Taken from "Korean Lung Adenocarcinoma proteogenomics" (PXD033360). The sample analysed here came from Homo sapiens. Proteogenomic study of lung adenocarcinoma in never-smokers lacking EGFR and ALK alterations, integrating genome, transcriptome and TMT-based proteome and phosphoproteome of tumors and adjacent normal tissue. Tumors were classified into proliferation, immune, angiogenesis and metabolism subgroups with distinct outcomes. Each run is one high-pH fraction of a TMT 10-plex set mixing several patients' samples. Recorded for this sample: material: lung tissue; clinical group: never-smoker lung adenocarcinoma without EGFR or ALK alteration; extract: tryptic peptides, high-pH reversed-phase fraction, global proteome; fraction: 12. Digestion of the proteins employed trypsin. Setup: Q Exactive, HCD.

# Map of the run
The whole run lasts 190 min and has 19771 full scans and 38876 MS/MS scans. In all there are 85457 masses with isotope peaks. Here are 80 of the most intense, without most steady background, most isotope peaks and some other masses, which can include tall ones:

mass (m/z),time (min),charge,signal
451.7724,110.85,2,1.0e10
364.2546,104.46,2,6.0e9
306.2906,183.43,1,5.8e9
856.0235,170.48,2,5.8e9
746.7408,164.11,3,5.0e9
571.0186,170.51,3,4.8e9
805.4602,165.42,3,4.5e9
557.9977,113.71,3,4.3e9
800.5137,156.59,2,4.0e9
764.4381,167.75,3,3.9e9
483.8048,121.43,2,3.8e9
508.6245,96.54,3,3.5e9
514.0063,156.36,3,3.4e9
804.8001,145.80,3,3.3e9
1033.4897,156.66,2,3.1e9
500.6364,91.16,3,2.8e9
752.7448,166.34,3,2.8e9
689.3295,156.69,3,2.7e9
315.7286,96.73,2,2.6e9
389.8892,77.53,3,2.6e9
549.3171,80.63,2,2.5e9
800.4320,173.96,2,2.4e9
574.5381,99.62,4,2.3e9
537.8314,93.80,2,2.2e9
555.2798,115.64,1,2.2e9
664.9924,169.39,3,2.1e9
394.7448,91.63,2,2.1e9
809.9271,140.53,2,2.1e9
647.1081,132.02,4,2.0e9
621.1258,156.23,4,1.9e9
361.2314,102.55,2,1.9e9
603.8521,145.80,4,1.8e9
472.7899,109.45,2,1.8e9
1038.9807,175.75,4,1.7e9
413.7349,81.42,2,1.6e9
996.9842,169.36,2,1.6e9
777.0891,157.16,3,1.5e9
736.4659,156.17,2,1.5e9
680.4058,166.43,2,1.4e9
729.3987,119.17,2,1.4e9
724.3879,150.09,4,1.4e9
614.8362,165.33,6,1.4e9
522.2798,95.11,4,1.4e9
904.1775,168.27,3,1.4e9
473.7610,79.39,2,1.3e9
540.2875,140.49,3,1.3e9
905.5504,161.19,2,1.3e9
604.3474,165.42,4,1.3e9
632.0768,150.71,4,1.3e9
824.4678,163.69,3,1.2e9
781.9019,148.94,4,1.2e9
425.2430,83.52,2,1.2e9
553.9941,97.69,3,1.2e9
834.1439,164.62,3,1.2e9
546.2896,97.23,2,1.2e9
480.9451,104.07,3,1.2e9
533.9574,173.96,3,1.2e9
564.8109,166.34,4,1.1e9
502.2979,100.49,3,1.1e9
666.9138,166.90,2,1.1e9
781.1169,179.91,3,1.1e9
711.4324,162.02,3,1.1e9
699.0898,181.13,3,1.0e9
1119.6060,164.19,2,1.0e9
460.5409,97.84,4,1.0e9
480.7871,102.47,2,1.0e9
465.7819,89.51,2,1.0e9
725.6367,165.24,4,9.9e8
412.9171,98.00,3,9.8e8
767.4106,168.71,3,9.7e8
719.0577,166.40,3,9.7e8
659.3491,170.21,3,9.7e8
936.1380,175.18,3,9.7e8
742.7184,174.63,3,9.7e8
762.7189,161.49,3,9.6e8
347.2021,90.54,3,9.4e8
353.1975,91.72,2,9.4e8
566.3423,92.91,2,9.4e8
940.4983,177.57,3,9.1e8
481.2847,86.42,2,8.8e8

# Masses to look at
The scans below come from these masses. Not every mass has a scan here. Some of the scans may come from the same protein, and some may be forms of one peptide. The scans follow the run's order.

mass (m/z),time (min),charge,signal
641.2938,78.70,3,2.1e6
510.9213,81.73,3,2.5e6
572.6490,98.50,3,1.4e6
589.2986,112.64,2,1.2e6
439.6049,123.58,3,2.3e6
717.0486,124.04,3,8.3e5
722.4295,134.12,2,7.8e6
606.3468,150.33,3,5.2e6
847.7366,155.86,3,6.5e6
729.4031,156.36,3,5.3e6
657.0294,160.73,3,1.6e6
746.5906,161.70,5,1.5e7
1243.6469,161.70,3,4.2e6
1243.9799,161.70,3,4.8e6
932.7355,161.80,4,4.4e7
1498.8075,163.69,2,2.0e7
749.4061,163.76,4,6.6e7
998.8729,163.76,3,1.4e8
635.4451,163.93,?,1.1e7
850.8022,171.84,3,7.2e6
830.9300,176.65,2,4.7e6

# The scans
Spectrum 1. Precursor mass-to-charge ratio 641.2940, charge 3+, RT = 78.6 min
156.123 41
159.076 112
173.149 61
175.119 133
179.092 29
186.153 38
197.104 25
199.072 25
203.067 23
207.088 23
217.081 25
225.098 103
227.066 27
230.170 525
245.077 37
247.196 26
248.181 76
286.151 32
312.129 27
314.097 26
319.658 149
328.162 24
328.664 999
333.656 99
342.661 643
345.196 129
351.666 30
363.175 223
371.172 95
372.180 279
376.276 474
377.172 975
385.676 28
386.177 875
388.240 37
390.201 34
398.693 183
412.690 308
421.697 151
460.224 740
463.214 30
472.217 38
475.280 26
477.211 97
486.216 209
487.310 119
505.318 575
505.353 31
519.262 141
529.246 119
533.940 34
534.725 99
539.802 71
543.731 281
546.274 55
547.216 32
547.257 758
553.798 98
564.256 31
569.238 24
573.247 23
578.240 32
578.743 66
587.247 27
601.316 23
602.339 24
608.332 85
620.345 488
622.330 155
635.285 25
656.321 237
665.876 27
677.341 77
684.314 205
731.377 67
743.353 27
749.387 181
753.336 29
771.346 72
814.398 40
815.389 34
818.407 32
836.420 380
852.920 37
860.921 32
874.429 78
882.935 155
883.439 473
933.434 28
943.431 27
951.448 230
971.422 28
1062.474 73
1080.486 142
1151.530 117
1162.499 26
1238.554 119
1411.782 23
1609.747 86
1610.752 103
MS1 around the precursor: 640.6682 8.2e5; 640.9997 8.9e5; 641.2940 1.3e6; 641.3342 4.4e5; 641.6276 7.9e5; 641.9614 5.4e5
Peptide call: [TMT6plex]-DDSHSAEDSEDEK[TMT6plex] (99%)
Peak labels:
| m/z | ion |
|---|---|
| 376.276 | y(1) |
| 505.318 | y(2) |
| 620.345 | y(3) |
| 749.387 | y(4) |
| 836.420 | y(5) |
| 951.448 | y(6) |
| 1080.486 | y(7) |
| 1151.530 | y(8) |
| 1238.554 | y(9) |
| 345.196 | b(1) |
| 460.224 | b(2) |
| 547.257 | b(3) |
| 684.314 | b(4) |
| 342.661 | b(4)^2+ |
| 771.346 | b(5) |
| 386.177 | b(5)^2+ |
| 421.697 | b(6)^2+ |
| 971.422 | b(7) |
| 486.216 | b(7)^2+ |
| 543.731 | b(8)^2+ |
| 587.247 | b(9)^2+ |
| 487.310 | y(2)-H2O |
| 602.339 | y(3)-H2O |
| 731.377 | y(4)-H2O |
| 818.407 | y(5)-H2O |
| 933.434 | y(6)-H2O |
| 1062.474 | y(7)-H2O |
| 529.246 | b(3)-H2O |
| 333.656 | b(4)-H2O^2+ |
| 753.336 | b(5)-H2O |
| 377.172 | b(5)-H2O^2+ |
| 412.690 | b(6)-H2O^2+ |
| 477.211 | b(7)-H2O^2+ |
| 534.725 | b(8)-H2O^2+ |
| 578.240 | b(9)-H2O^2+ |
| 519.262 | a(3) |
| 656.321 | a(4) |
| 743.353 | a(5) |
| 943.431 | a(7) |
| 635.285 | precursor-H2O^3+ |
| 159.076 | SA internal |
| 197.104 | SH-CO internal |
| 199.072 | SE-H2O internal |
| 203.067 | DS internal |
| 207.088 | SH-H2O internal |
| 217.081 | SE internal |
| 225.098 | SH internal |
| 227.066 | ED-H2O internal |
| 245.077 | ED internal |
| 312.129 | SHS internal |
| 230.170 | cleaved tag |

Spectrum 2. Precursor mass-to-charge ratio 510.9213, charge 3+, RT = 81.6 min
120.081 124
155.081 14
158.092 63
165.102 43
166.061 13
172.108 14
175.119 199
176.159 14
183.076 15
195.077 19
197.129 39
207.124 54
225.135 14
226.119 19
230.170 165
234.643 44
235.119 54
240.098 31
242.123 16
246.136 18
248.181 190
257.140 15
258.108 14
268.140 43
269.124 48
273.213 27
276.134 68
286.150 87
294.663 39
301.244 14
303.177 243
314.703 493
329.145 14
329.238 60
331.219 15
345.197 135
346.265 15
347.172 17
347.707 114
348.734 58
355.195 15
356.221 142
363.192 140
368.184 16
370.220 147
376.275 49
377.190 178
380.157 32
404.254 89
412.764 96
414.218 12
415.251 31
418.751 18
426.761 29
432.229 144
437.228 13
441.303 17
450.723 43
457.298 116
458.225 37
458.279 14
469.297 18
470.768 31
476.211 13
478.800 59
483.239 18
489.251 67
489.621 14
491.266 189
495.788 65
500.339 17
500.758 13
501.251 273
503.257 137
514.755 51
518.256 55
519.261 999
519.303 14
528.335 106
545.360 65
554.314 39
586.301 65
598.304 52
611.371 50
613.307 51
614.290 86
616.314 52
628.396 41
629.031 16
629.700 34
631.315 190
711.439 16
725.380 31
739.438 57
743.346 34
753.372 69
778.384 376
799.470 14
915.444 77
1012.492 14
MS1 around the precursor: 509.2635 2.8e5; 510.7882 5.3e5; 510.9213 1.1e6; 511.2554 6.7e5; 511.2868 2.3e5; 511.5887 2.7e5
Peptide call: [TMT6plex]-DSSPHFQAEQR (99%)
Peak labels:
| m/z | ion |
|---|---|
| 175.119 | y(1) |
| 303.177 | y(2) |
| 503.257 | y(4) |
| 631.315 | y(5) |
| 778.384 | y(6) |
| 915.444 | y(7) |
| 458.225 | y(7)^2+ |
| 1012.492 | y(8) |
| 345.197 | b(1) |
| 432.229 | b(2) |
| 519.261 | b(3) |
| 616.314 | b(4) |
| 753.372 | b(5) |
| 377.190 | b(5)^2+ |
| 450.723 | b(6)^2+ |
| 514.755 | b(7)^2+ |
| 158.092 | y(1)-NH3 |
| 286.150 | y(2)-NH3 |
| 613.307 | y(5)-H2O |
| 614.290 | y(5)-NH3 |
| 414.218 | b(2)-H2O |
| 501.251 | b(3)-H2O |
| 598.304 | b(4)-H2O |
| 368.184 | b(5)-H2O^2+ |
| 491.266 | a(3) |
| 725.380 | a(5) |
| 207.124 | PH-CO internal |
| 235.119 | PH internal |
| 240.098 | EQ-H2O internal |
| 258.108 | EQ internal |
| 276.134 | FQ internal |
| 329.145 | QAE internal |
| 347.172 | FQA internal |
| 476.211 | FQAE internal |
| 120.081 | immonium F |
| 230.170 | cleaved tag |

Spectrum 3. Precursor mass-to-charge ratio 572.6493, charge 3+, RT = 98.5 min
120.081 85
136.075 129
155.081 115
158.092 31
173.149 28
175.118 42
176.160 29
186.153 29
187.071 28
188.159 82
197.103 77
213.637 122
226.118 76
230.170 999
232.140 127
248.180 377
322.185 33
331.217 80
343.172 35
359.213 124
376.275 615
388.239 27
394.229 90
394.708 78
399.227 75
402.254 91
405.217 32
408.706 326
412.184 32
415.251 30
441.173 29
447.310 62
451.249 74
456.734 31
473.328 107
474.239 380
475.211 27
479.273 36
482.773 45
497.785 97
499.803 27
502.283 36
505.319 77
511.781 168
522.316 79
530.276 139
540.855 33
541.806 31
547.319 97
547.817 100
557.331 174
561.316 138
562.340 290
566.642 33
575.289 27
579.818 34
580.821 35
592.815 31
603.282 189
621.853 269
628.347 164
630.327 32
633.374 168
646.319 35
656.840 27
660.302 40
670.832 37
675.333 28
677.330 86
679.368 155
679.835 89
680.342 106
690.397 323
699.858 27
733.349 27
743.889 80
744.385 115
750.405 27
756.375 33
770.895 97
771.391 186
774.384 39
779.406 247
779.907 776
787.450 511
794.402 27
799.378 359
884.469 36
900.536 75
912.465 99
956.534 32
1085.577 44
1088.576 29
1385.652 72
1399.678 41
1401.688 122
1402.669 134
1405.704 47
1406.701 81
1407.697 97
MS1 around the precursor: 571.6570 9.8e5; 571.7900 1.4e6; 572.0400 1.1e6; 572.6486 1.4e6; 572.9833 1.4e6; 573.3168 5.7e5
Peptide call: [TMT6plex]-EDEGRLPGAGEK[TMT6plex] (99%)
Peak labels:
| m/z | ion |
|---|---|
| 376.275 | y(1) |
| 505.319 | y(2) |
| 562.340 | y(3) |
| 633.374 | y(4) |
| 690.397 | y(5) |
| 787.450 | y(6) |
| 394.229 | y(6)^2+ |
| 900.536 | y(7) |
| 557.331 | y(9)^2+ |
| 621.853 | y(10)^2+ |
| 679.368 | y(11)^2+ |
| 359.213 | b(1) |
| 474.239 | b(2) |
| 603.282 | b(3) |
| 660.302 | b(4) |
| 408.706 | b(5)^2+ |
| 670.832 | b(11)^2+ |
| 799.378 | b(5)-NH3 |
| 912.465 | b(6)-NH3 |
| 456.734 | b(6)-NH3^2+ |
| 331.217 | a(1) |
| 575.289 | a(3) |
| 566.642 | precursor-H2O^3+ |
| 226.118 | PGA internal |
| 343.172 | EGR internal |
| 412.184 | PGAGE internal |
| 230.170 | cleaved tag |

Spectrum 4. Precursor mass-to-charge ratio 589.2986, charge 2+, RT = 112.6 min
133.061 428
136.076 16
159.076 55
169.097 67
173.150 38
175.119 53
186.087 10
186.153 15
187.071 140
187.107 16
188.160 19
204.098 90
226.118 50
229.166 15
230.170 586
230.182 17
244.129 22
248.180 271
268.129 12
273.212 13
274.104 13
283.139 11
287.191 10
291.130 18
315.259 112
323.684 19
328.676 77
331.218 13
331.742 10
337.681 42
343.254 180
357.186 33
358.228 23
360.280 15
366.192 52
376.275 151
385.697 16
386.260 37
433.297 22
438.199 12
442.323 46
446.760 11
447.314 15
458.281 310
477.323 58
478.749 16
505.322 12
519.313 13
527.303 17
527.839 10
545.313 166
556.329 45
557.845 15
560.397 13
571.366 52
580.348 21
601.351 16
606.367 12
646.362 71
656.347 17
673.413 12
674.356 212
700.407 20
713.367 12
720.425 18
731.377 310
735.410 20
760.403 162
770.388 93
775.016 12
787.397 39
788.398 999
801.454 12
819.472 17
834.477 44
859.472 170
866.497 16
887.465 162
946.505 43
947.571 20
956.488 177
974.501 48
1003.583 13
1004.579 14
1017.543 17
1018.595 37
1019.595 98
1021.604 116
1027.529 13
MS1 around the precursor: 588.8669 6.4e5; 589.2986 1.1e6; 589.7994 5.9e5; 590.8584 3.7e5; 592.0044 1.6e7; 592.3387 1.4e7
Peptide call: [TMT6plex]-IDSEGGVSAN (99%)
Peak labels:
| m/z | ion |
|---|---|
| 133.061 | y(1) |
| 204.098 | y(2) |
| 291.130 | y(3) |
| 343.254 | b(1) |
| 458.281 | b(2) |
| 545.313 | b(3) |
| 674.356 | b(4) |
| 731.377 | b(5) |
| 788.398 | b(6) |
| 887.465 | b(7) |
| 974.501 | b(8) |
| 186.087 | y(2)-H2O |
| 187.071 | y(2)-NH3 |
| 274.104 | y(3)-NH3 |
| 527.303 | b(3)-H2O |
| 656.347 | b(4)-H2O |
| 713.367 | b(5)-H2O |
| 770.388 | b(6)-H2O |
| 956.488 | b(8)-H2O |
| 1027.529 | b(9)-H2O |
| 315.259 | a(1) |
| 646.362 | a(4) |
| 760.403 | a(6) |
| 859.472 | a(7) |
| 946.505 | a(8) |
| 159.076 | SA internal |
| 169.097 | VS-H2O internal |
| 187.107 | VS internal |
| 226.118 | GVS-H2O internal |
| 244.129 | GVS internal |
| 230.170 | cleaved tag |

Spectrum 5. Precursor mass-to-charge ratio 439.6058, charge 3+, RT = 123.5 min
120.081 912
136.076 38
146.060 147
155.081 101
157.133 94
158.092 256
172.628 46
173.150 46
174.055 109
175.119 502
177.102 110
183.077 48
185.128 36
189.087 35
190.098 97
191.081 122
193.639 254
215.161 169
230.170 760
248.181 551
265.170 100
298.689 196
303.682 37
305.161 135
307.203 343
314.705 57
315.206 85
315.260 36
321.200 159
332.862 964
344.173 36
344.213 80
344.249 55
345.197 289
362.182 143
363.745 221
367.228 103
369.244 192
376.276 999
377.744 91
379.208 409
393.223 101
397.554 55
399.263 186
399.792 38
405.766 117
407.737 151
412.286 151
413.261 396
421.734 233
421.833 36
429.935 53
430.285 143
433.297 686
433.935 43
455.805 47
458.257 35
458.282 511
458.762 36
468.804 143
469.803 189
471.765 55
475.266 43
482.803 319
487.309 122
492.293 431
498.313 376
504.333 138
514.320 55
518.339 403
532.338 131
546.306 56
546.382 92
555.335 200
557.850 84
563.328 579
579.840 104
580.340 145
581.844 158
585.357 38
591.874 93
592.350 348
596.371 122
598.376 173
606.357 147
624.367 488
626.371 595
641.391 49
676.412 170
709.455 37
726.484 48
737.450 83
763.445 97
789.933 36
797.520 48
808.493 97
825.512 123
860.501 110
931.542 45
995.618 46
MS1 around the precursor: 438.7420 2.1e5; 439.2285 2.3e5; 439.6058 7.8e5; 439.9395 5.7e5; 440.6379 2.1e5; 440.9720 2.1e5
Peptide call: [TMT6plex]-RAPSIALGFR (99%)
Peak labels:
| m/z | ion |
|---|---|
| 175.119 | y(1) |
| 379.208 | y(3) |
| 492.293 | y(4) |
| 563.328 | y(5) |
| 676.412 | y(6) |
| 763.445 | y(7) |
| 860.501 | y(8) |
| 931.542 | y(9) |
| 193.639 | b(1)^2+ |
| 641.391 | b(4) |
| 321.200 | b(4)^2+ |
| 377.744 | b(5)^2+ |
| 825.512 | b(6) |
| 413.261 | b(6)^2+ |
| 469.803 | b(7)^2+ |
| 995.618 | b(8) |
| 498.313 | b(8)^2+ |
| 158.092 | y(1)-NH3 |
| 305.161 | y(2)-NH3 |
| 362.182 | y(3)-NH3 |
| 475.266 | y(4)-NH3 |
| 546.306 | y(5)-NH3 |
| 624.367 | b(4)-NH3 |
| 737.450 | b(5)-NH3 |
| 808.493 | b(6)-NH3 |
| 797.520 | a(6) |
| 433.935 | precursor-NH3^3+ |
| 120.081 | immonium F |
| 230.170 | cleaved tag |

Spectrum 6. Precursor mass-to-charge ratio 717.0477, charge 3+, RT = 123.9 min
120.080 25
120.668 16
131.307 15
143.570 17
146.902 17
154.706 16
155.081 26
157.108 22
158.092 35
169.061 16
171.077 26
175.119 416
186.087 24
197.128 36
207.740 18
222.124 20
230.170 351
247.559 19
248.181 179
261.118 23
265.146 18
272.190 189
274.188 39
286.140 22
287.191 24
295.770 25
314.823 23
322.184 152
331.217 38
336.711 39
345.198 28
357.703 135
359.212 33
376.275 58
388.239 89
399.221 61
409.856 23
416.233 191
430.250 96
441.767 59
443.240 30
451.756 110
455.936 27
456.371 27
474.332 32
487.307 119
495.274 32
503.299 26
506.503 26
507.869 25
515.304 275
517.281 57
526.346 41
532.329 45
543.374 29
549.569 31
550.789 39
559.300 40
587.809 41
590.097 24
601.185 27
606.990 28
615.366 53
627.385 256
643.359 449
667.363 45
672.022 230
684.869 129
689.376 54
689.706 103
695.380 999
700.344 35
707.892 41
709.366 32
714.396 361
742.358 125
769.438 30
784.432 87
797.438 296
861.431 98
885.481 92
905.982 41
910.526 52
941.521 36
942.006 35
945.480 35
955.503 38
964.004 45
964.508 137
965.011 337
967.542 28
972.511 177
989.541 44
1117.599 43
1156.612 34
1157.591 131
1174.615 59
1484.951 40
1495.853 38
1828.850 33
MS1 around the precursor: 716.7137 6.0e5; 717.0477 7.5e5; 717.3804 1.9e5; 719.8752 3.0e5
Peptide call: [TMT6plex]-GEVQAM[Oxidation]LGQSTEELRVR picked at isotope +1 (99%)
Peak labels:
| m/z | ion |
|---|---|
| 175.119 | y(1) |
| 274.188 | y(2) |
| 543.374 | y(4) |
| 272.190 | y(4)^2+ |
| 336.711 | y(5)^2+ |
| 451.756 | y(7)^2+ |
| 989.541 | y(8) |
| 495.274 | y(8)^2+ |
| 1117.599 | y(9) |
| 559.300 | y(9)^2+ |
| 1174.615 | y(10) |
| 587.809 | y(10)^2+ |
| 287.191 | b(1) |
| 416.233 | b(2) |
| 515.304 | b(3) |
| 643.359 | b(4) |
| 714.396 | b(5) |
| 861.431 | b(6) |
| 157.108 | y(1)-H2O |
| 158.092 | y(1)-NH3 |
| 526.346 | y(4)-NH3 |
| 784.432 | y(6)-NH3 |
| 885.481 | y(7)-NH3 |
| 443.240 | y(7)-NH3^2+ |
| 972.511 | y(8)-NH3 |
| 550.789 | y(9)-NH3^2+ |
| 1156.612 | y(10)-H2O |
| 1157.591 | y(10)-NH3 |
| 709.366 | y(12)-NH3^2+ |
| 797.438 | b(6)-CH4SO |
| 967.542 | b(8)-CH4SO |
| 388.239 | a(2) |
| 487.307 | a(3) |
| 615.366 | a(4) |
| 695.380 | precursor-CH4SO^3+ |
| 230.170 | cleaved tag |

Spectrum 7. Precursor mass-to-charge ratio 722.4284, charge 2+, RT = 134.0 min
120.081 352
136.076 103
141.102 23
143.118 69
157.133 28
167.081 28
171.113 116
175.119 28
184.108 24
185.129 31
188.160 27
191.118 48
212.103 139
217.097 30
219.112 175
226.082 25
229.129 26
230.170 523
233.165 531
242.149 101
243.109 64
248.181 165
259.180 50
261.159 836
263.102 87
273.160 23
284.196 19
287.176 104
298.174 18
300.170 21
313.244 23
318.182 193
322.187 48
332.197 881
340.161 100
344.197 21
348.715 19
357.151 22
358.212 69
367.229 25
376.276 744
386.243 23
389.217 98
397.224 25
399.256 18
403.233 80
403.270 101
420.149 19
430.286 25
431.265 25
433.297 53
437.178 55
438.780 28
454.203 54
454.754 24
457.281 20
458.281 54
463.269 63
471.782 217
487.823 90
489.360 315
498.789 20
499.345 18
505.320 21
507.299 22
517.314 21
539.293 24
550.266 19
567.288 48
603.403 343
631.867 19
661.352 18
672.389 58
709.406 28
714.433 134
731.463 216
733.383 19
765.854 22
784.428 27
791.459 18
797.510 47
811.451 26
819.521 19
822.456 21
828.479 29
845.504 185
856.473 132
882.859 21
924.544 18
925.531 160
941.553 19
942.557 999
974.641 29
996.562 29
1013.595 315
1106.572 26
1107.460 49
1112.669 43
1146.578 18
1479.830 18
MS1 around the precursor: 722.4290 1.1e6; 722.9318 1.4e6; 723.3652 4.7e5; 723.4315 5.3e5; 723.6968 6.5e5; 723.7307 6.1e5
Peptide call: LFAVAPNQNLK[TMT6plex] (99%)
Peak labels:
| m/z | ion |
|---|---|
| 376.276 | y(1) |
| 489.360 | y(2) |
| 603.403 | y(3) |
| 731.463 | y(4) |
| 845.504 | y(5) |
| 942.557 | y(6) |
| 471.782 | y(6)^2+ |
| 1013.595 | y(7) |
| 507.299 | y(7)^2+ |
| 1112.669 | y(8) |
| 261.159 | b(2) |
| 332.197 | b(3) |
| 431.265 | b(4) |
| 714.433 | y(4)-NH3 |
| 828.479 | y(5)-NH3 |
| 925.531 | y(6)-NH3 |
| 463.269 | y(6)-NH3^2+ |
| 996.562 | y(7)-NH3 |
| 498.789 | y(7)-NH3^2+ |
| 233.165 | a(2) |
| 403.270 | a(4) |
| 143.118 | AV-CO internal |
| 171.113 | AV internal |
| 184.108 | PN-CO internal |
| 191.118 | FA-CO internal |
| 212.103 | PN internal |
| 219.112 | FA internal |
| 242.149 | AVA internal |
| 243.109 | NQ internal |
| 318.182 | FAV internal |
| 340.161 | PNQ internal |
| 357.151 | NQN internal |
| 389.217 | FAVA internal |
| 454.203 | PNQN internal |
| 567.288 | PNQNL internal |
| 120.081 | immonium F |
| 230.170 | cleaved tag |

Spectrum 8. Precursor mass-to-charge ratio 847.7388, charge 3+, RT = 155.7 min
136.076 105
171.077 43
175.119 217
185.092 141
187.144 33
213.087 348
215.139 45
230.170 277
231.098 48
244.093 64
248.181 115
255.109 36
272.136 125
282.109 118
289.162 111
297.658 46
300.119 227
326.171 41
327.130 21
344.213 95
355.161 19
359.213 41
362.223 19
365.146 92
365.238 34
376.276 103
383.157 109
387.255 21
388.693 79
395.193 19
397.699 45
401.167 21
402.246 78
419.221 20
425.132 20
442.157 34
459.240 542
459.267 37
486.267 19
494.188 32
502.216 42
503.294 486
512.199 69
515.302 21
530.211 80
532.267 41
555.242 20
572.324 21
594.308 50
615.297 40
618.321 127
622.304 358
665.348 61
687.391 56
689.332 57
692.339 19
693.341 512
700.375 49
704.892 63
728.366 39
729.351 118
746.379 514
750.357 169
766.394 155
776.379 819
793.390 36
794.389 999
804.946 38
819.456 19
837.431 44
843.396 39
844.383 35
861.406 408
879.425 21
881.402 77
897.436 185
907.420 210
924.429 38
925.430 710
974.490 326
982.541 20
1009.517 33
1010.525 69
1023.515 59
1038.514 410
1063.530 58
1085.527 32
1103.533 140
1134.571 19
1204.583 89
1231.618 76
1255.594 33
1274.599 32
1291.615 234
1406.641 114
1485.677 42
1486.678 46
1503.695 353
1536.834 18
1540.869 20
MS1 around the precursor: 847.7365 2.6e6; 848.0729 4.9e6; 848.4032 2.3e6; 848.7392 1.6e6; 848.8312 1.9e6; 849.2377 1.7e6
Peptide call: [TMT6plex]-NDYATMLPDSTEIDQDTINR (99%)
Peak labels:
| m/z | ion |
|---|---|
| 175.119 | y(1) |
| 289.162 | y(2) |
| 402.246 | y(3) |
| 503.294 | y(4) |
| 618.321 | y(5) |
| 746.379 | y(6) |
| 861.406 | y(7) |
| 974.490 | y(8) |
| 1103.533 | y(9) |
| 1204.583 | y(10) |
| 1291.615 | y(11) |
| 1406.641 | y(12) |
| 1503.695 | y(13) |
| 344.213 | b(1) |
| 459.240 | b(2) |
| 622.304 | b(3) |
| 693.341 | b(4) |
| 794.389 | b(5) |
| 925.430 | b(6) |
| 1038.514 | b(7) |
| 272.136 | y(2)-NH3 |
| 486.267 | y(4)-NH3 |
| 728.366 | y(6)-H2O |
| 729.351 | y(6)-NH3 |
| 843.396 | y(7)-H2O |
| 844.383 | y(7)-NH3 |
| 1085.527 | y(9)-H2O |
| 1274.599 | y(11)-NH3 |
| 1485.677 | y(13)-H2O |
| 1486.678 | y(13)-NH3 |
| 776.379 | b(5)-H2O |
| 907.420 | b(6)-H2O |
| 594.308 | a(3) |
| 665.348 | a(4) |
| 766.394 | a(5) |
| 897.436 | a(6) |
| 1010.525 | a(7) |
| 185.092 | PD-CO internal |
| 187.144 | TI-CO internal |
| 213.087 | PD internal |
| 215.139 | TI internal |
| 231.098 | TE internal |
| 244.093 | DQ internal |
| 282.109 | PDS-H2O internal |
| 300.119 | PDS internal |
| 326.171 | LPD internal |
| 401.167 | PDST internal |
| 530.211 | PDSTE internal |
| 136.076 | immonium Y |
| 230.170 | cleaved tag |

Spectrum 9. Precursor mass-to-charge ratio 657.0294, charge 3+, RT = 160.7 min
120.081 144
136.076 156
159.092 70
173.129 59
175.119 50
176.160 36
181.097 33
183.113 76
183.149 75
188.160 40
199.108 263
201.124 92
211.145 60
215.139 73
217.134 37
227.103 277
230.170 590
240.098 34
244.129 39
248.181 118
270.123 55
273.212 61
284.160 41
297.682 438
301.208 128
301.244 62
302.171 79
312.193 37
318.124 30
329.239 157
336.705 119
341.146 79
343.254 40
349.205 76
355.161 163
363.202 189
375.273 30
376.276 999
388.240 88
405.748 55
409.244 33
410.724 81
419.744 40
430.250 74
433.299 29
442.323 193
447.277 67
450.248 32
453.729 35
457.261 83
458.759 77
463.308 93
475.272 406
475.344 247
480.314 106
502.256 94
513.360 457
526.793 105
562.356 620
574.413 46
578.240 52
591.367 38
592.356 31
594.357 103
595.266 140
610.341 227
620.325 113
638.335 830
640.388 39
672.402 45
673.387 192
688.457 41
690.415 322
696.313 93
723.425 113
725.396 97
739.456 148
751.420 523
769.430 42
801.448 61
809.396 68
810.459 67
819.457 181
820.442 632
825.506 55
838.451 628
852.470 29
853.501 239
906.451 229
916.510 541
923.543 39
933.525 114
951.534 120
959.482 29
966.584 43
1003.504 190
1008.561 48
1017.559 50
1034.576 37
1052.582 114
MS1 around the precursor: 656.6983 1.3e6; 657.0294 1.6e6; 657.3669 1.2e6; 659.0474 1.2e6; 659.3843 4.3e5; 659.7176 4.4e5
Peptide call: [TMT6plex]-VIAPENLPPLTPYC[Carbamidomethyl]R (99%)
Peak labels:
| m/z | ion |
|---|---|
| 175.119 | y(1) |
| 595.266 | y(4) |
| 696.313 | y(5) |
| 809.396 | y(6) |
| 906.451 | y(7) |
| 453.729 | y(7)^2+ |
| 1003.504 | y(8) |
| 502.256 | y(8)^2+ |
| 329.239 | b(1) |
| 442.323 | b(2) |
| 513.360 | b(3) |
| 739.456 | b(5) |
| 853.501 | b(6) |
| 966.584 | b(7) |
| 318.124 | y(2)-NH3 |
| 578.240 | y(4)-NH3 |
| 301.244 | a(1) |
| 825.506 | a(6) |
| 136.076 | immonium Y |
| 230.170 | cleaved tag |

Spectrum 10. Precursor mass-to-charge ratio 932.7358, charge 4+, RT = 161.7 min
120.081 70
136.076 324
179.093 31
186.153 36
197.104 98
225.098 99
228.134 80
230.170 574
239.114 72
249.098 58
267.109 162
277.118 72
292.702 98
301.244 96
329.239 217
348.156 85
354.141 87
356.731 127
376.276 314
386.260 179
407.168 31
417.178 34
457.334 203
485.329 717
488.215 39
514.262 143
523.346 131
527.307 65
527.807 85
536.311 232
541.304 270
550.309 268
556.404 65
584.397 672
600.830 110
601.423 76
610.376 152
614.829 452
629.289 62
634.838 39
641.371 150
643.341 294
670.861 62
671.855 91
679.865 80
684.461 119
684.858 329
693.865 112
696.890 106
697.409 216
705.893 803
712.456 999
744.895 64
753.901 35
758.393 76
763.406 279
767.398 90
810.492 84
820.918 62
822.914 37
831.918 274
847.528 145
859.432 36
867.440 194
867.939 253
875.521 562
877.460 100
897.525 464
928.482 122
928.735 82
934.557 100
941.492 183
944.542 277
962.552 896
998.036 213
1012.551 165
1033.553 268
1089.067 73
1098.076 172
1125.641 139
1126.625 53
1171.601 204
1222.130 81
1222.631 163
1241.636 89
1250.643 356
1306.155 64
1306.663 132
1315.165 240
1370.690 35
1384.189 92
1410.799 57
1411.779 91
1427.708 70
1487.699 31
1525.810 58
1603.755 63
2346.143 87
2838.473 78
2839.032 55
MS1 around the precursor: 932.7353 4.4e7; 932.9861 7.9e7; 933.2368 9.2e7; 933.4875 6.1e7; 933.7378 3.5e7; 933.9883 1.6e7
Peptide call: [TMT6plex]-VGVVQYSHEGTFEAIQLDDERIDSLSSFK[TMT6plex] (99%)
Peak labels:
| m/z | ion |
|---|---|
| 376.276 | y(1) |
| 523.346 | y(2) |
| 610.376 | y(3) |
| 697.409 | y(4) |
| 810.492 | y(5) |
| 897.525 | y(6) |
| 1012.551 | y(7) |
| 1125.641 | y(8) |
| 641.371 | y(9)^2+ |
| 705.893 | y(10)^2+ |
| 1525.810 | y(11) |
| 763.406 | y(11)^2+ |
| 820.918 | y(12)^2+ |
| 877.460 | y(13)^2+ |
| 941.492 | y(14)^2+ |
| 998.036 | y(15)^2+ |
| 1033.553 | y(16)^2+ |
| 1098.076 | y(17)^2+ |
| 1171.601 | y(18)^2+ |
| 1222.130 | y(19)^2+ |
| 1250.643 | y(20)^2+ |
| 1315.165 | y(21)^2+ |
| 329.239 | b(1) |
| 386.260 | b(2) |
| 485.329 | b(3) |
| 584.397 | b(4) |
| 712.456 | b(5) |
| 875.521 | b(6) |
| 962.552 | b(7) |
| 550.309 | b(8)^2+ |
| 614.829 | b(9)^2+ |
| 643.341 | b(10)^2+ |
| 693.865 | b(11)^2+ |
| 767.398 | b(12)^2+ |
| 831.918 | b(13)^2+ |
| 867.440 | b(14)^2+ |
| 696.890 | y(10)-H2O^2+ |
| 1089.067 | y(17)-H2O^2+ |
| 1241.636 | y(20)-H2O^2+ |
| 1306.155 | y(21)-H2O^2+ |
| 1306.663 | y(21)-NH3^2+ |
| 944.542 | b(7)-H2O |
| 541.304 | b(8)-H2O^2+ |
| 684.858 | b(11)-H2O^2+ |
| 758.393 | b(12)-H2O^2+ |
| 822.914 | b(13)-H2O^2+ |
| 301.244 | a(1) |
| 457.334 | a(3) |
| 556.404 | a(4) |
| 684.461 | a(5) |
| 847.528 | a(6) |
| 934.557 | a(7) |
| 928.482 | precursor-NH3^4+ |
| 197.104 | SH-CO internal |
| 225.098 | SH internal |
| 228.134 | VQ internal |
| 239.114 | HE-CO internal |
| 249.098 | HE-H2O internal |
| 267.109 | HE internal |
| 277.118 | FE internal |
| 348.156 | FEA internal |
| 354.141 | SHE internal |
| 514.262 | DERI internal |
| 120.081 | immonium F |
| 136.076 | immonium Y |
| 230.170 | cleaved tag |
| 867.939 | b(14)^2+ M+1 |
| 928.735 | precursor-NH3^4+ M+1 |
| 1222.631 | y(19)^2+ M+1 |

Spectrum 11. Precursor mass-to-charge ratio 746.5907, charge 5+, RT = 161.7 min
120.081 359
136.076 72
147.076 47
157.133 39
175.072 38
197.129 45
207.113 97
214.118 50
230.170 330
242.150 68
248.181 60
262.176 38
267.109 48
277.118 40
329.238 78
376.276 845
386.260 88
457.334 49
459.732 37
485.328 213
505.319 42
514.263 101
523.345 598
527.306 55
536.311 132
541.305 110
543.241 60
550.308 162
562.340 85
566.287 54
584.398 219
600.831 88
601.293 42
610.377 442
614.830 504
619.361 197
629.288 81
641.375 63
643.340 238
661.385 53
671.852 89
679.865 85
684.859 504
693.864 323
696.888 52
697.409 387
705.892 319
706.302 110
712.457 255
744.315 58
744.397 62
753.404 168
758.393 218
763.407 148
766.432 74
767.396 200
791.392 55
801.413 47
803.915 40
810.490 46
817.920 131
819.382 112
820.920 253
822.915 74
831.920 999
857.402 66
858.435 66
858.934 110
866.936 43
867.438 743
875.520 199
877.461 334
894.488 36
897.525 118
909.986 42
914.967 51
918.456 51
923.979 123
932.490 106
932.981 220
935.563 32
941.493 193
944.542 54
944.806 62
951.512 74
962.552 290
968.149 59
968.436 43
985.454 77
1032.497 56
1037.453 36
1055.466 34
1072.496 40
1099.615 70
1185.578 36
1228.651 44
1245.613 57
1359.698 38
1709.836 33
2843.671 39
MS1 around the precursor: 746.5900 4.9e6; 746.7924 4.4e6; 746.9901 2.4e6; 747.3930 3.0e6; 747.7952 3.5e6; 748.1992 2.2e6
Peptide call: [TMT6plex]-VGVVQYSHEGTFEAIQLDDERIDSLSSFK[TMT6plex] picked at isotope +1 (99%)
Peak labels:
| m/z | ion |
|---|---|
| 376.276 | y(1) |
| 523.345 | y(2) |
| 262.176 | y(2)^2+ |
| 610.377 | y(3) |
| 697.409 | y(4) |
| 810.490 | y(5) |
| 897.525 | y(6) |
| 641.375 | y(9)^2+ |
| 705.892 | y(10)^2+ |
| 763.407 | y(11)^2+ |
| 820.920 | y(12)^2+ |
| 877.461 | y(13)^2+ |
| 941.493 | y(14)^2+ |
| 329.238 | b(1) |
| 386.260 | b(2) |
| 485.328 | b(3) |
| 584.398 | b(4) |
| 712.457 | b(5) |
| 875.520 | b(6) |
| 962.552 | b(7) |
| 1099.615 | b(8) |
| 550.308 | b(8)^2+ |
| 1228.651 | b(9) |
| 614.830 | b(9)^2+ |
| 643.340 | b(10)^2+ |
| 693.864 | b(11)^2+ |
| 767.396 | b(12)^2+ |
| 831.920 | b(13)^2+ |
| 867.438 | b(14)^2+ |
| 923.979 | b(15)^2+ |
| 696.888 | y(10)-H2O^2+ |
| 932.490 | y(14)-H2O^2+ |
| 932.981 | y(14)-NH3^2+ |
| 944.542 | b(7)-H2O |
| 541.305 | b(8)-H2O^2+ |
| 684.859 | b(11)-H2O^2+ |
| 758.393 | b(12)-H2O^2+ |
| 822.915 | b(13)-H2O^2+ |
| 858.435 | b(14)-H2O^2+ |
| 858.934 | b(14)-NH3^2+ |
| 914.967 | b(15)-H2O^2+ |
| 457.334 | a(3) |
| 147.076 | SS-CO internal |
| 175.072 | SS internal |
| 242.150 | IQ internal |
| 267.109 | HE internal |
| 277.118 | FE internal |
| 514.263 | DERI internal |
| 120.081 | immonium F |
| 136.076 | immonium Y |
| 230.170 | cleaved tag |

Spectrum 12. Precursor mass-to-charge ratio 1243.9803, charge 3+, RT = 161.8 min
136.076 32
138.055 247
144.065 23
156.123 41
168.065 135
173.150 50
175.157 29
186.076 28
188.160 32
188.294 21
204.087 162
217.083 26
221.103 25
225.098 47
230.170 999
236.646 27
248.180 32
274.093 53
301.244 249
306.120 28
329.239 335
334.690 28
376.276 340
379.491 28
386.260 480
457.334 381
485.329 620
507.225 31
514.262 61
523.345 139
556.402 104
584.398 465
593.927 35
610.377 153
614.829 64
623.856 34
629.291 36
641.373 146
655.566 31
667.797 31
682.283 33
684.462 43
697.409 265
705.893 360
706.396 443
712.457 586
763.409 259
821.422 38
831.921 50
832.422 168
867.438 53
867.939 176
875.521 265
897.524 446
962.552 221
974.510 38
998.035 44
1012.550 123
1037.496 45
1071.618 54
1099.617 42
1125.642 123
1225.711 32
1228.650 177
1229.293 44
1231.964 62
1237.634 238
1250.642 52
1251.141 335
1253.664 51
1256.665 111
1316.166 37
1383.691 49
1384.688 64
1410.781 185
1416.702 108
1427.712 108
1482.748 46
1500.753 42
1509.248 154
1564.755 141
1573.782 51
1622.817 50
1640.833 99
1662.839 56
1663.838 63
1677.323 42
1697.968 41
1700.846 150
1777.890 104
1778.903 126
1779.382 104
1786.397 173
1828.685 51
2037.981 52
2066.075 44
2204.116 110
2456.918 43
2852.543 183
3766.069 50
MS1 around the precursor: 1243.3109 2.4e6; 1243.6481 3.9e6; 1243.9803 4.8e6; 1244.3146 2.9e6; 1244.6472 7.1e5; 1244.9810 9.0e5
Peptide call: [TMT6plex]-VGVVQYSHEGTFEAIQLDDERIDSLSSFK[TMT6plex] picked at isotope +2 (85%); or [TMT6plex]-VGVVQYSHEGTFEAIQ[Deamidated]LDDERIDSLSSFK[TMT6plex] picked at isotope +1 (15%)
The 1 Da shift has two readings: isotope or deamidation.
Peak labels (top candidate):
| m/z | ion |
|---|---|
| 376.276 | y(1) |
| 523.345 | y(2) |
| 610.377 | y(3) |
| 697.409 | y(4) |
| 897.524 | y(6) |
| 1012.550 | y(7) |
| 1125.642 | y(8) |
| 641.373 | y(9)^2+ |
| 1410.781 | y(10) |
| 705.893 | y(10)^2+ |
| 763.409 | y(11)^2+ |
| 1640.833 | y(12) |
| 998.035 | y(15)^2+ |
| 1250.642 | y(20)^2+ |
| 1383.691 | y(22)^2+ |
| 329.239 | b(1) |
| 386.260 | b(2) |
| 485.329 | b(3) |
| 584.398 | b(4) |
| 712.457 | b(5) |
| 875.521 | b(6) |
| 962.552 | b(7) |
| 1099.617 | b(8) |
| 1228.650 | b(9) |
| 614.829 | b(9)^2+ |
| 1662.839 | b(13) |
| 831.921 | b(13)^2+ |
| 867.438 | b(14)^2+ |
| 1622.817 | y(12)-H2O |
| 301.244 | a(1) |
| 457.334 | a(3) |
| 556.402 | a(4) |
| 684.462 | a(5) |
| 1071.618 | a(8) |
| 1237.634 | precursor-NH3^3+ |
| 225.098 | SH internal |
| 514.262 | DERI internal |
| 136.076 | immonium Y |
| 230.170 | cleaved tag |
| 706.396 | y(10)^2+ M+1 |
| 832.422 | b(13)^2+ M+1 |
| 867.939 | b(14)^2+ M+1 |
| 1251.141 | y(20)^2+ M+1 |
| 1663.838 | b(13) M+1 |

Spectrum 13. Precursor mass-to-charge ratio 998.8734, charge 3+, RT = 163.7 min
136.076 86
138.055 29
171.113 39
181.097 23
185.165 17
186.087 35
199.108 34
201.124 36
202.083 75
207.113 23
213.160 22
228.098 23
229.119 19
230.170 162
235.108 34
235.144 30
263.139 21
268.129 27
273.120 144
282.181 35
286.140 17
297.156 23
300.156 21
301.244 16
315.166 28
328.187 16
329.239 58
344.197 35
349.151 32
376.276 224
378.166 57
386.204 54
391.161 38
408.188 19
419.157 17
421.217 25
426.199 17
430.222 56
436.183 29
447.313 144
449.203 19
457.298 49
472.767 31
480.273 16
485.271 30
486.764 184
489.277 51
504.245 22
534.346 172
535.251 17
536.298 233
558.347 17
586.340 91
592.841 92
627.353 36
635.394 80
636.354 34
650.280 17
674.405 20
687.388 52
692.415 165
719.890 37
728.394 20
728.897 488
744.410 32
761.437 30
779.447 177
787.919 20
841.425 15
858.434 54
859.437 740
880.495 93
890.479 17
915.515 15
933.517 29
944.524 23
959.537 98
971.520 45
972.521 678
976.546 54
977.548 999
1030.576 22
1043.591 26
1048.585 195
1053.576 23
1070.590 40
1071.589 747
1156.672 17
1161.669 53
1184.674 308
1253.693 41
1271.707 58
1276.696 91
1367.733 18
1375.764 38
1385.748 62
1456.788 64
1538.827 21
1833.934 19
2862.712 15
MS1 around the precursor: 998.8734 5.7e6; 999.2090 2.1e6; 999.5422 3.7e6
Peptide call: [TMT6plex]-VQETGDIVISNAYVDLAPTSGTSAK[TMT6plex] (99%)
Peak labels:
| m/z | ion |
|---|---|
| 376.276 | y(1) |
| 447.313 | y(2) |
| 534.346 | y(3) |
| 635.394 | y(4) |
| 692.415 | y(5) |
| 779.447 | y(6) |
| 880.495 | y(7) |
| 977.548 | y(8) |
| 489.277 | y(8)^2+ |
| 1048.585 | y(9) |
| 1161.669 | y(10) |
| 1276.696 | y(11) |
| 1375.764 | y(12) |
| 1538.827 | y(13) |
| 329.239 | b(1) |
| 457.298 | b(2) |
| 586.340 | b(3) |
| 687.388 | b(4) |
| 744.410 | b(5) |
| 859.437 | b(6) |
| 972.521 | b(7) |
| 1071.589 | b(8) |
| 1184.674 | b(9) |
| 1271.707 | b(10) |
| 1385.748 | b(11) |
| 1456.788 | b(12) |
| 1833.934 | b(15) |
| 674.405 | y(5)-H2O |
| 761.437 | y(6)-H2O |
| 959.537 | y(8)-H2O |
| 480.273 | y(8)-H2O^2+ |
| 1030.576 | y(9)-H2O |
| 841.425 | b(6)-H2O |
| 1053.576 | b(8)-H2O |
| 1253.693 | b(10)-H2O |
| 1367.733 | b(11)-H2O |
| 301.244 | a(1) |
| 558.347 | a(3) |
| 944.524 | a(7) |
| 1043.591 | a(8) |
| 1156.672 | a(9) |
| 171.113 | PT-CO internal |
| 181.097 | PT-H2O internal |
| 185.165 | IV-CO internal |
| 186.087 | NA internal |
| 199.108 | PT internal |
| 201.124 | IS internal |
| 202.083 | SN internal |
| 207.113 | AY-CO internal |
| 213.160 | IV internal |
| 229.119 | DI internal |
| 235.108 | AY internal |
| 235.144 | YV-CO internal |
| 263.139 | YV internal |
| 273.120 | SNA internal |
| 282.181 | LAP internal |
| 286.140 | GDI internal |
| 297.156 | ISN-H2O internal |
| 300.156 | DLA internal |
| 315.166 | ISN internal |
| 328.187 | DIV internal |
| 349.151 | NAY internal |
| 378.166 | YVD internal |
| 386.204 | ISNA internal |
| 436.183 | SNAY internal |
| 449.203 | AYVD internal |
| 136.076 | immonium Y |
| 230.170 | cleaved tag |

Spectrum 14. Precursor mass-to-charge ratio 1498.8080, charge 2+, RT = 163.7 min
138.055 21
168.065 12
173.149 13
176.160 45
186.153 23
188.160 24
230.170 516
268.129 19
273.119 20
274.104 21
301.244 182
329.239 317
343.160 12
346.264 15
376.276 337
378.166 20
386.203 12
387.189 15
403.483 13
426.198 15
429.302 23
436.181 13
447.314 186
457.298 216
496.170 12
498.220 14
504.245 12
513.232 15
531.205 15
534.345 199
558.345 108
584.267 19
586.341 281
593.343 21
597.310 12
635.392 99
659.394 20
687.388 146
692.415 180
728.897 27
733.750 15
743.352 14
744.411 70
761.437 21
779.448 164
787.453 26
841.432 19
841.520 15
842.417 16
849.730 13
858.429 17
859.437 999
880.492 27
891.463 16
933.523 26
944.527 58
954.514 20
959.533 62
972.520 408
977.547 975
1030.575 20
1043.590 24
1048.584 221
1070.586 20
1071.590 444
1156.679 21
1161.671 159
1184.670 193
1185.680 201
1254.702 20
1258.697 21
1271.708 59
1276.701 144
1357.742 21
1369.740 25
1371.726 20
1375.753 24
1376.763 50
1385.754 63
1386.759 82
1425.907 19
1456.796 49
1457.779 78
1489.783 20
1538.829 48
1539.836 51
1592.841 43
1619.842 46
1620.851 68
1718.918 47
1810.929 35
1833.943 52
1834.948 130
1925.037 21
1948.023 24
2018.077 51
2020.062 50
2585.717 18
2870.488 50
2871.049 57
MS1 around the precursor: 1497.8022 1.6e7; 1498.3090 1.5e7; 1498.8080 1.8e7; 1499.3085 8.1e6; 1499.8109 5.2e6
Peptide call: [TMT6plex]-VQETGDIVISNAYVDLAPTSGTSAK[TMT6plex] picked at isotope +2 (99%)
Peak labels:
| m/z | ion |
|---|---|
| 376.276 | y(1) |
| 447.314 | y(2) |
| 534.345 | y(3) |
| 635.392 | y(4) |
| 692.415 | y(5) |
| 779.448 | y(6) |
| 880.492 | y(7) |
| 977.547 | y(8) |
| 1048.584 | y(9) |
| 1161.671 | y(10) |
| 1276.701 | y(11) |
| 1375.753 | y(12) |
| 1538.829 | y(13) |
| 1810.929 | y(16) |
| 329.239 | b(1) |
| 457.298 | b(2) |
| 586.341 | b(3) |
| 687.388 | b(4) |
| 744.411 | b(5) |
| 859.437 | b(6) |
| 972.520 | b(7) |
| 1071.590 | b(8) |
| 1184.670 | b(9) |
| 1271.708 | b(10) |
| 1385.754 | b(11) |
| 1456.796 | b(12) |
| 1619.842 | b(13) |
| 1718.918 | b(14) |
| 1833.943 | b(15) |
| 2018.077 | b(17) |
| 761.437 | y(6)-H2O |
| 959.533 | y(8)-H2O |
| 1030.575 | y(9)-H2O |
| 1258.697 | y(11)-H2O |
| 1357.742 | y(12)-H2O |
| 1592.841 | y(14)-NH3 |
| 841.432 | b(6)-H2O |
| 842.417 | b(6)-NH3 |
| 954.514 | b(7)-H2O |
| 301.244 | a(1) |
| 429.302 | a(2) |
| 558.345 | a(3) |
| 659.394 | a(4) |
| 944.527 | a(7) |
| 1043.590 | a(8) |
| 1156.679 | a(9) |
| 273.119 | SNA internal |
| 274.104 | TGD internal |
| 343.160 | PTSG internal |
| 378.166 | YVD internal |
| 386.203 | ISNA internal |
| 387.189 | TGDI internal |
| 436.181 | SNAY internal |
| 230.170 | cleaved tag |
| 1185.680 | b(9) M+1 |
| 1376.763 | y(12) M+1 |
| 1386.759 | b(11) M+1 |
| 1539.836 | y(13) M+1 |
| 1620.851 | b(13) M+1 |
| 1834.948 | b(15) M+1 |

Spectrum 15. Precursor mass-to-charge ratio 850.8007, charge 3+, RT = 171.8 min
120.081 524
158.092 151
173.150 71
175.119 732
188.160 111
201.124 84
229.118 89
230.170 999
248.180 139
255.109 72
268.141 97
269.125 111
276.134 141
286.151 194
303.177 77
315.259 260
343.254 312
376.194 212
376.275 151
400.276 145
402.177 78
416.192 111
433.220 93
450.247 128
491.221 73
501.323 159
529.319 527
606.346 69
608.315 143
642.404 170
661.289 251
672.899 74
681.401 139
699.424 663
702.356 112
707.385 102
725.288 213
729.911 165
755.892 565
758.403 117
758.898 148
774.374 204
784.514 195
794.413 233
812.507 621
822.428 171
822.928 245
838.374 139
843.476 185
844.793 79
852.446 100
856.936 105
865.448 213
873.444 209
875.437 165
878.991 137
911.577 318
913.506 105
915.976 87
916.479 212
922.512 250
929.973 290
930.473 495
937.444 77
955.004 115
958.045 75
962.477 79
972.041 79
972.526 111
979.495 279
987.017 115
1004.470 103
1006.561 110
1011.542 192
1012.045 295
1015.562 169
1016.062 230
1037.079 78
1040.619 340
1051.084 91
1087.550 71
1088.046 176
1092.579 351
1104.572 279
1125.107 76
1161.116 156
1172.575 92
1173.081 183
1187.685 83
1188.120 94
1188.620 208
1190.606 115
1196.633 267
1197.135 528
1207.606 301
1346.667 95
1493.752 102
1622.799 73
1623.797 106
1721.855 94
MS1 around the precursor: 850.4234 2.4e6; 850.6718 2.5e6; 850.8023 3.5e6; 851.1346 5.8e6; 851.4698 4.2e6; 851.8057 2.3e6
Peptide call: [TMT6plex]-LGELGLVEFRDLNASVSAFQR (99%)
Peak labels:
| m/z | ion |
|---|---|
| 175.119 | y(1) |
| 303.177 | y(2) |
| 450.247 | y(3) |
| 608.315 | y(5) |
| 707.385 | y(6) |
| 794.413 | y(7) |
| 865.448 | y(8) |
| 979.495 | y(9) |
| 1092.579 | y(10) |
| 1207.606 | y(11) |
| 755.892 | y(13)^2+ |
| 955.004 | y(17)^2+ |
| 1011.542 | y(18)^2+ |
| 1104.572 | y(20)^2+ |
| 343.254 | b(1) |
| 400.276 | b(2) |
| 529.319 | b(3) |
| 642.404 | b(4) |
| 699.424 | b(5) |
| 812.507 | b(6) |
| 911.577 | b(7) |
| 1040.619 | b(8) |
| 1187.685 | b(9) |
| 729.911 | b(11)^2+ |
| 843.476 | b(13)^2+ |
| 878.991 | b(14)^2+ |
| 922.512 | b(15)^2+ |
| 972.041 | b(16)^2+ |
| 1015.562 | b(17)^2+ |
| 1051.084 | b(18)^2+ |
| 158.092 | y(1)-NH3 |
| 286.151 | y(2)-NH3 |
| 433.220 | y(3)-NH3 |
| 962.477 | y(9)-NH3 |
| 1493.752 | y(13)-NH3 |
| 1622.799 | y(14)-NH3 |
| 1721.855 | y(15)-NH3 |
| 913.506 | b(15)-H2O^2+ |
| 1006.561 | b(17)-H2O^2+ |
| 315.259 | a(1) |
| 501.323 | a(3) |
| 784.514 | a(6) |
| 844.793 | precursor-H2O^3+ |
| 201.124 | VE-CO internal |
| 229.118 | VE internal |
| 276.134 | FQ internal |
| 120.081 | immonium F |
| 230.170 | cleaved tag |
| 1012.045 | y(18)^2+ M+1 |
| 1016.062 | b(17)^2+ M+1 |
| 1623.797 | y(14)-NH3 M+1 |

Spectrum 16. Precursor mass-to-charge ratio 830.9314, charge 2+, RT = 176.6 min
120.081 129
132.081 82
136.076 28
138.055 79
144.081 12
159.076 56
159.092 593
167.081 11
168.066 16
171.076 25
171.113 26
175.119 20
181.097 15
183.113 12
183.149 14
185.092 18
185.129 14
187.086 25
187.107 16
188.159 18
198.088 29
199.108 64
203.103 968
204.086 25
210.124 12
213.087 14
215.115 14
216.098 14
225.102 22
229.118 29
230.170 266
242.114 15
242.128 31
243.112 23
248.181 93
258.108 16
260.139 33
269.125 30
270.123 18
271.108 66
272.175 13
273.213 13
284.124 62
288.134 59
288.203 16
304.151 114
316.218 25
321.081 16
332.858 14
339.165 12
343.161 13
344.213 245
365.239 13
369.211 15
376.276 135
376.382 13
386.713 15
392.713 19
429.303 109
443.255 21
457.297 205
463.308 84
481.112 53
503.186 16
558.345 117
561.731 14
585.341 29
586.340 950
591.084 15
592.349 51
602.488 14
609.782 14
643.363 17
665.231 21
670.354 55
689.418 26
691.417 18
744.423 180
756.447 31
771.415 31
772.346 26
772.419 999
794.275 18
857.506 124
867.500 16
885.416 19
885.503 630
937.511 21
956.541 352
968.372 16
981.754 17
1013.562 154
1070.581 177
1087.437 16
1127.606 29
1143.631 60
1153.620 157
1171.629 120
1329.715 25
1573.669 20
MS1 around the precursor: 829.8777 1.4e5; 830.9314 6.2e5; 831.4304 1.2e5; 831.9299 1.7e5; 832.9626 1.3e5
Peptide call: [TMT6plex]-NLEWIAGGTWTPS (99%)
Peak labels:
| m/z | ion |
|---|---|
| 203.103 | y(2) |
| 304.151 | y(3) |
| 344.213 | b(1) |
| 457.297 | b(2) |
| 586.340 | b(3) |
| 772.419 | b(4) |
| 885.503 | b(5) |
| 956.541 | b(6) |
| 1013.562 | b(7) |
| 1070.581 | b(8) |
| 1171.629 | b(9) |
| 185.092 | y(2)-H2O |
| 867.500 | b(5)-H2O |
| 1153.620 | b(9)-H2O |
| 316.218 | a(1) |
| 429.303 | a(2) |
| 558.345 | a(3) |
| 744.423 | a(4) |
| 857.506 | a(5) |
| 1143.631 | a(9) |
| 159.076 | GT internal |
| 171.113 | TP-CO internal |
| 181.097 | TP-H2O internal |
| 185.129 | IA internal |
| 198.088 | GGT-H2O internal |
| 199.108 | TP internal |
| 216.098 | GGT internal |
| 260.139 | TW-CO internal |
| 270.123 | TW-H2O internal |
| 288.134 | TW internal |
| 159.092 | immonium W |
| 230.170 | cleaved tag |

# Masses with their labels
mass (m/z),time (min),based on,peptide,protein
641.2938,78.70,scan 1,[TMT6plex]-DDSHSAEDSEDEK[TMT6plex],NUCKS1
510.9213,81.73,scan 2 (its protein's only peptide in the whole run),[TMT6plex]-DSSPHFQAEQR,SUN2 (rests on one peptide)
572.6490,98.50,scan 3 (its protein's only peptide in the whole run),[TMT6plex]-EDEGRLPGAGEK[TMT6plex],CTDSPL (rests on one peptide)
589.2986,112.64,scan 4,[TMT6plex]-IDSEGGVSAN,HSD17B4
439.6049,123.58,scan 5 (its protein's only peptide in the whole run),[TMT6plex]-RAPSIALGFR,MFSD10 (rests on one peptide)
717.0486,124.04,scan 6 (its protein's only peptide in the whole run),[TMT6plex]-GEVQAM[Oxidation]LGQSTEELRVR picked at isotope +1,APOE (rests on one peptide)
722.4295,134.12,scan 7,LFAVAPNQNLK[TMT6plex],COL6A2
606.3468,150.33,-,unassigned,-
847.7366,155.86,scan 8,[TMT6plex]-NDYATMLPDSTEIDQDTINR,COL6A2
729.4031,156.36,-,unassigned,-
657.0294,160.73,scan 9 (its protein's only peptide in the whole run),[TMT6plex]-VIAPENLPPLTPYC[Carbamidomethyl]R,ABI3 (rests on one peptide)
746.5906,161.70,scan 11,[TMT6plex]-VGVVQYSHEGTFEAIQLDDERIDSLSSFK[TMT6plex] picked at isotope +1,COL6A2
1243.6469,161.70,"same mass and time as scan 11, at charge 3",[TMT6plex]-VGVVQYSHEGTFEAIQLDDERIDSLSSFK[TMT6plex] picked at isotope +1,COL6A2
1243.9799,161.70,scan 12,[TMT6plex]-VGVVQYSHEGTFEAIQLDDERIDSLSSFK[TMT6plex] picked at isotope +2,COL6A2
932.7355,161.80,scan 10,[TMT6plex]-VGVVQYSHEGTFEAIQLDDERIDSLSSFK[TMT6plex],COL6A2
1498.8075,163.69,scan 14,[TMT6plex]-VQETGDIVISNAYVDLAPTSGTSAK[TMT6plex] picked at isotope +2,HSD17B4
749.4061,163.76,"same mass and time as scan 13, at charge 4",[TMT6plex]-VQETGDIVISNAYVDLAPTSGTSAK[TMT6plex],HSD17B4
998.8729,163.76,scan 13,[TMT6plex]-VQETGDIVISNAYVDLAPTSGTSAK[TMT6plex],HSD17B4
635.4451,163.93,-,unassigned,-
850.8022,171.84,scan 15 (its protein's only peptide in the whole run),[TMT6plex]-LGELGLVEFRDLNASVSAFQR,TCIRG1 (rests on one peptide)
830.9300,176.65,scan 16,[TMT6plex]-NLEWIAGGTWTPS,COL6A2

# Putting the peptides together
- Scans 4, 13 and 14: 2 peptides of Peroxisomal multifunctional enzyme type 2 (HSD17B4, P51659). These scans cover residues 302-311 and 590-614 of its 736 residues.
- Scans 7, 8, 10, 11, 12 and 16: 4 peptides of Collagen alpha-2(VI) chain (COL6A2, P12110). These scans cover residues 187-197, 214-233, 660-688 and 693-705 of its 1019 residues.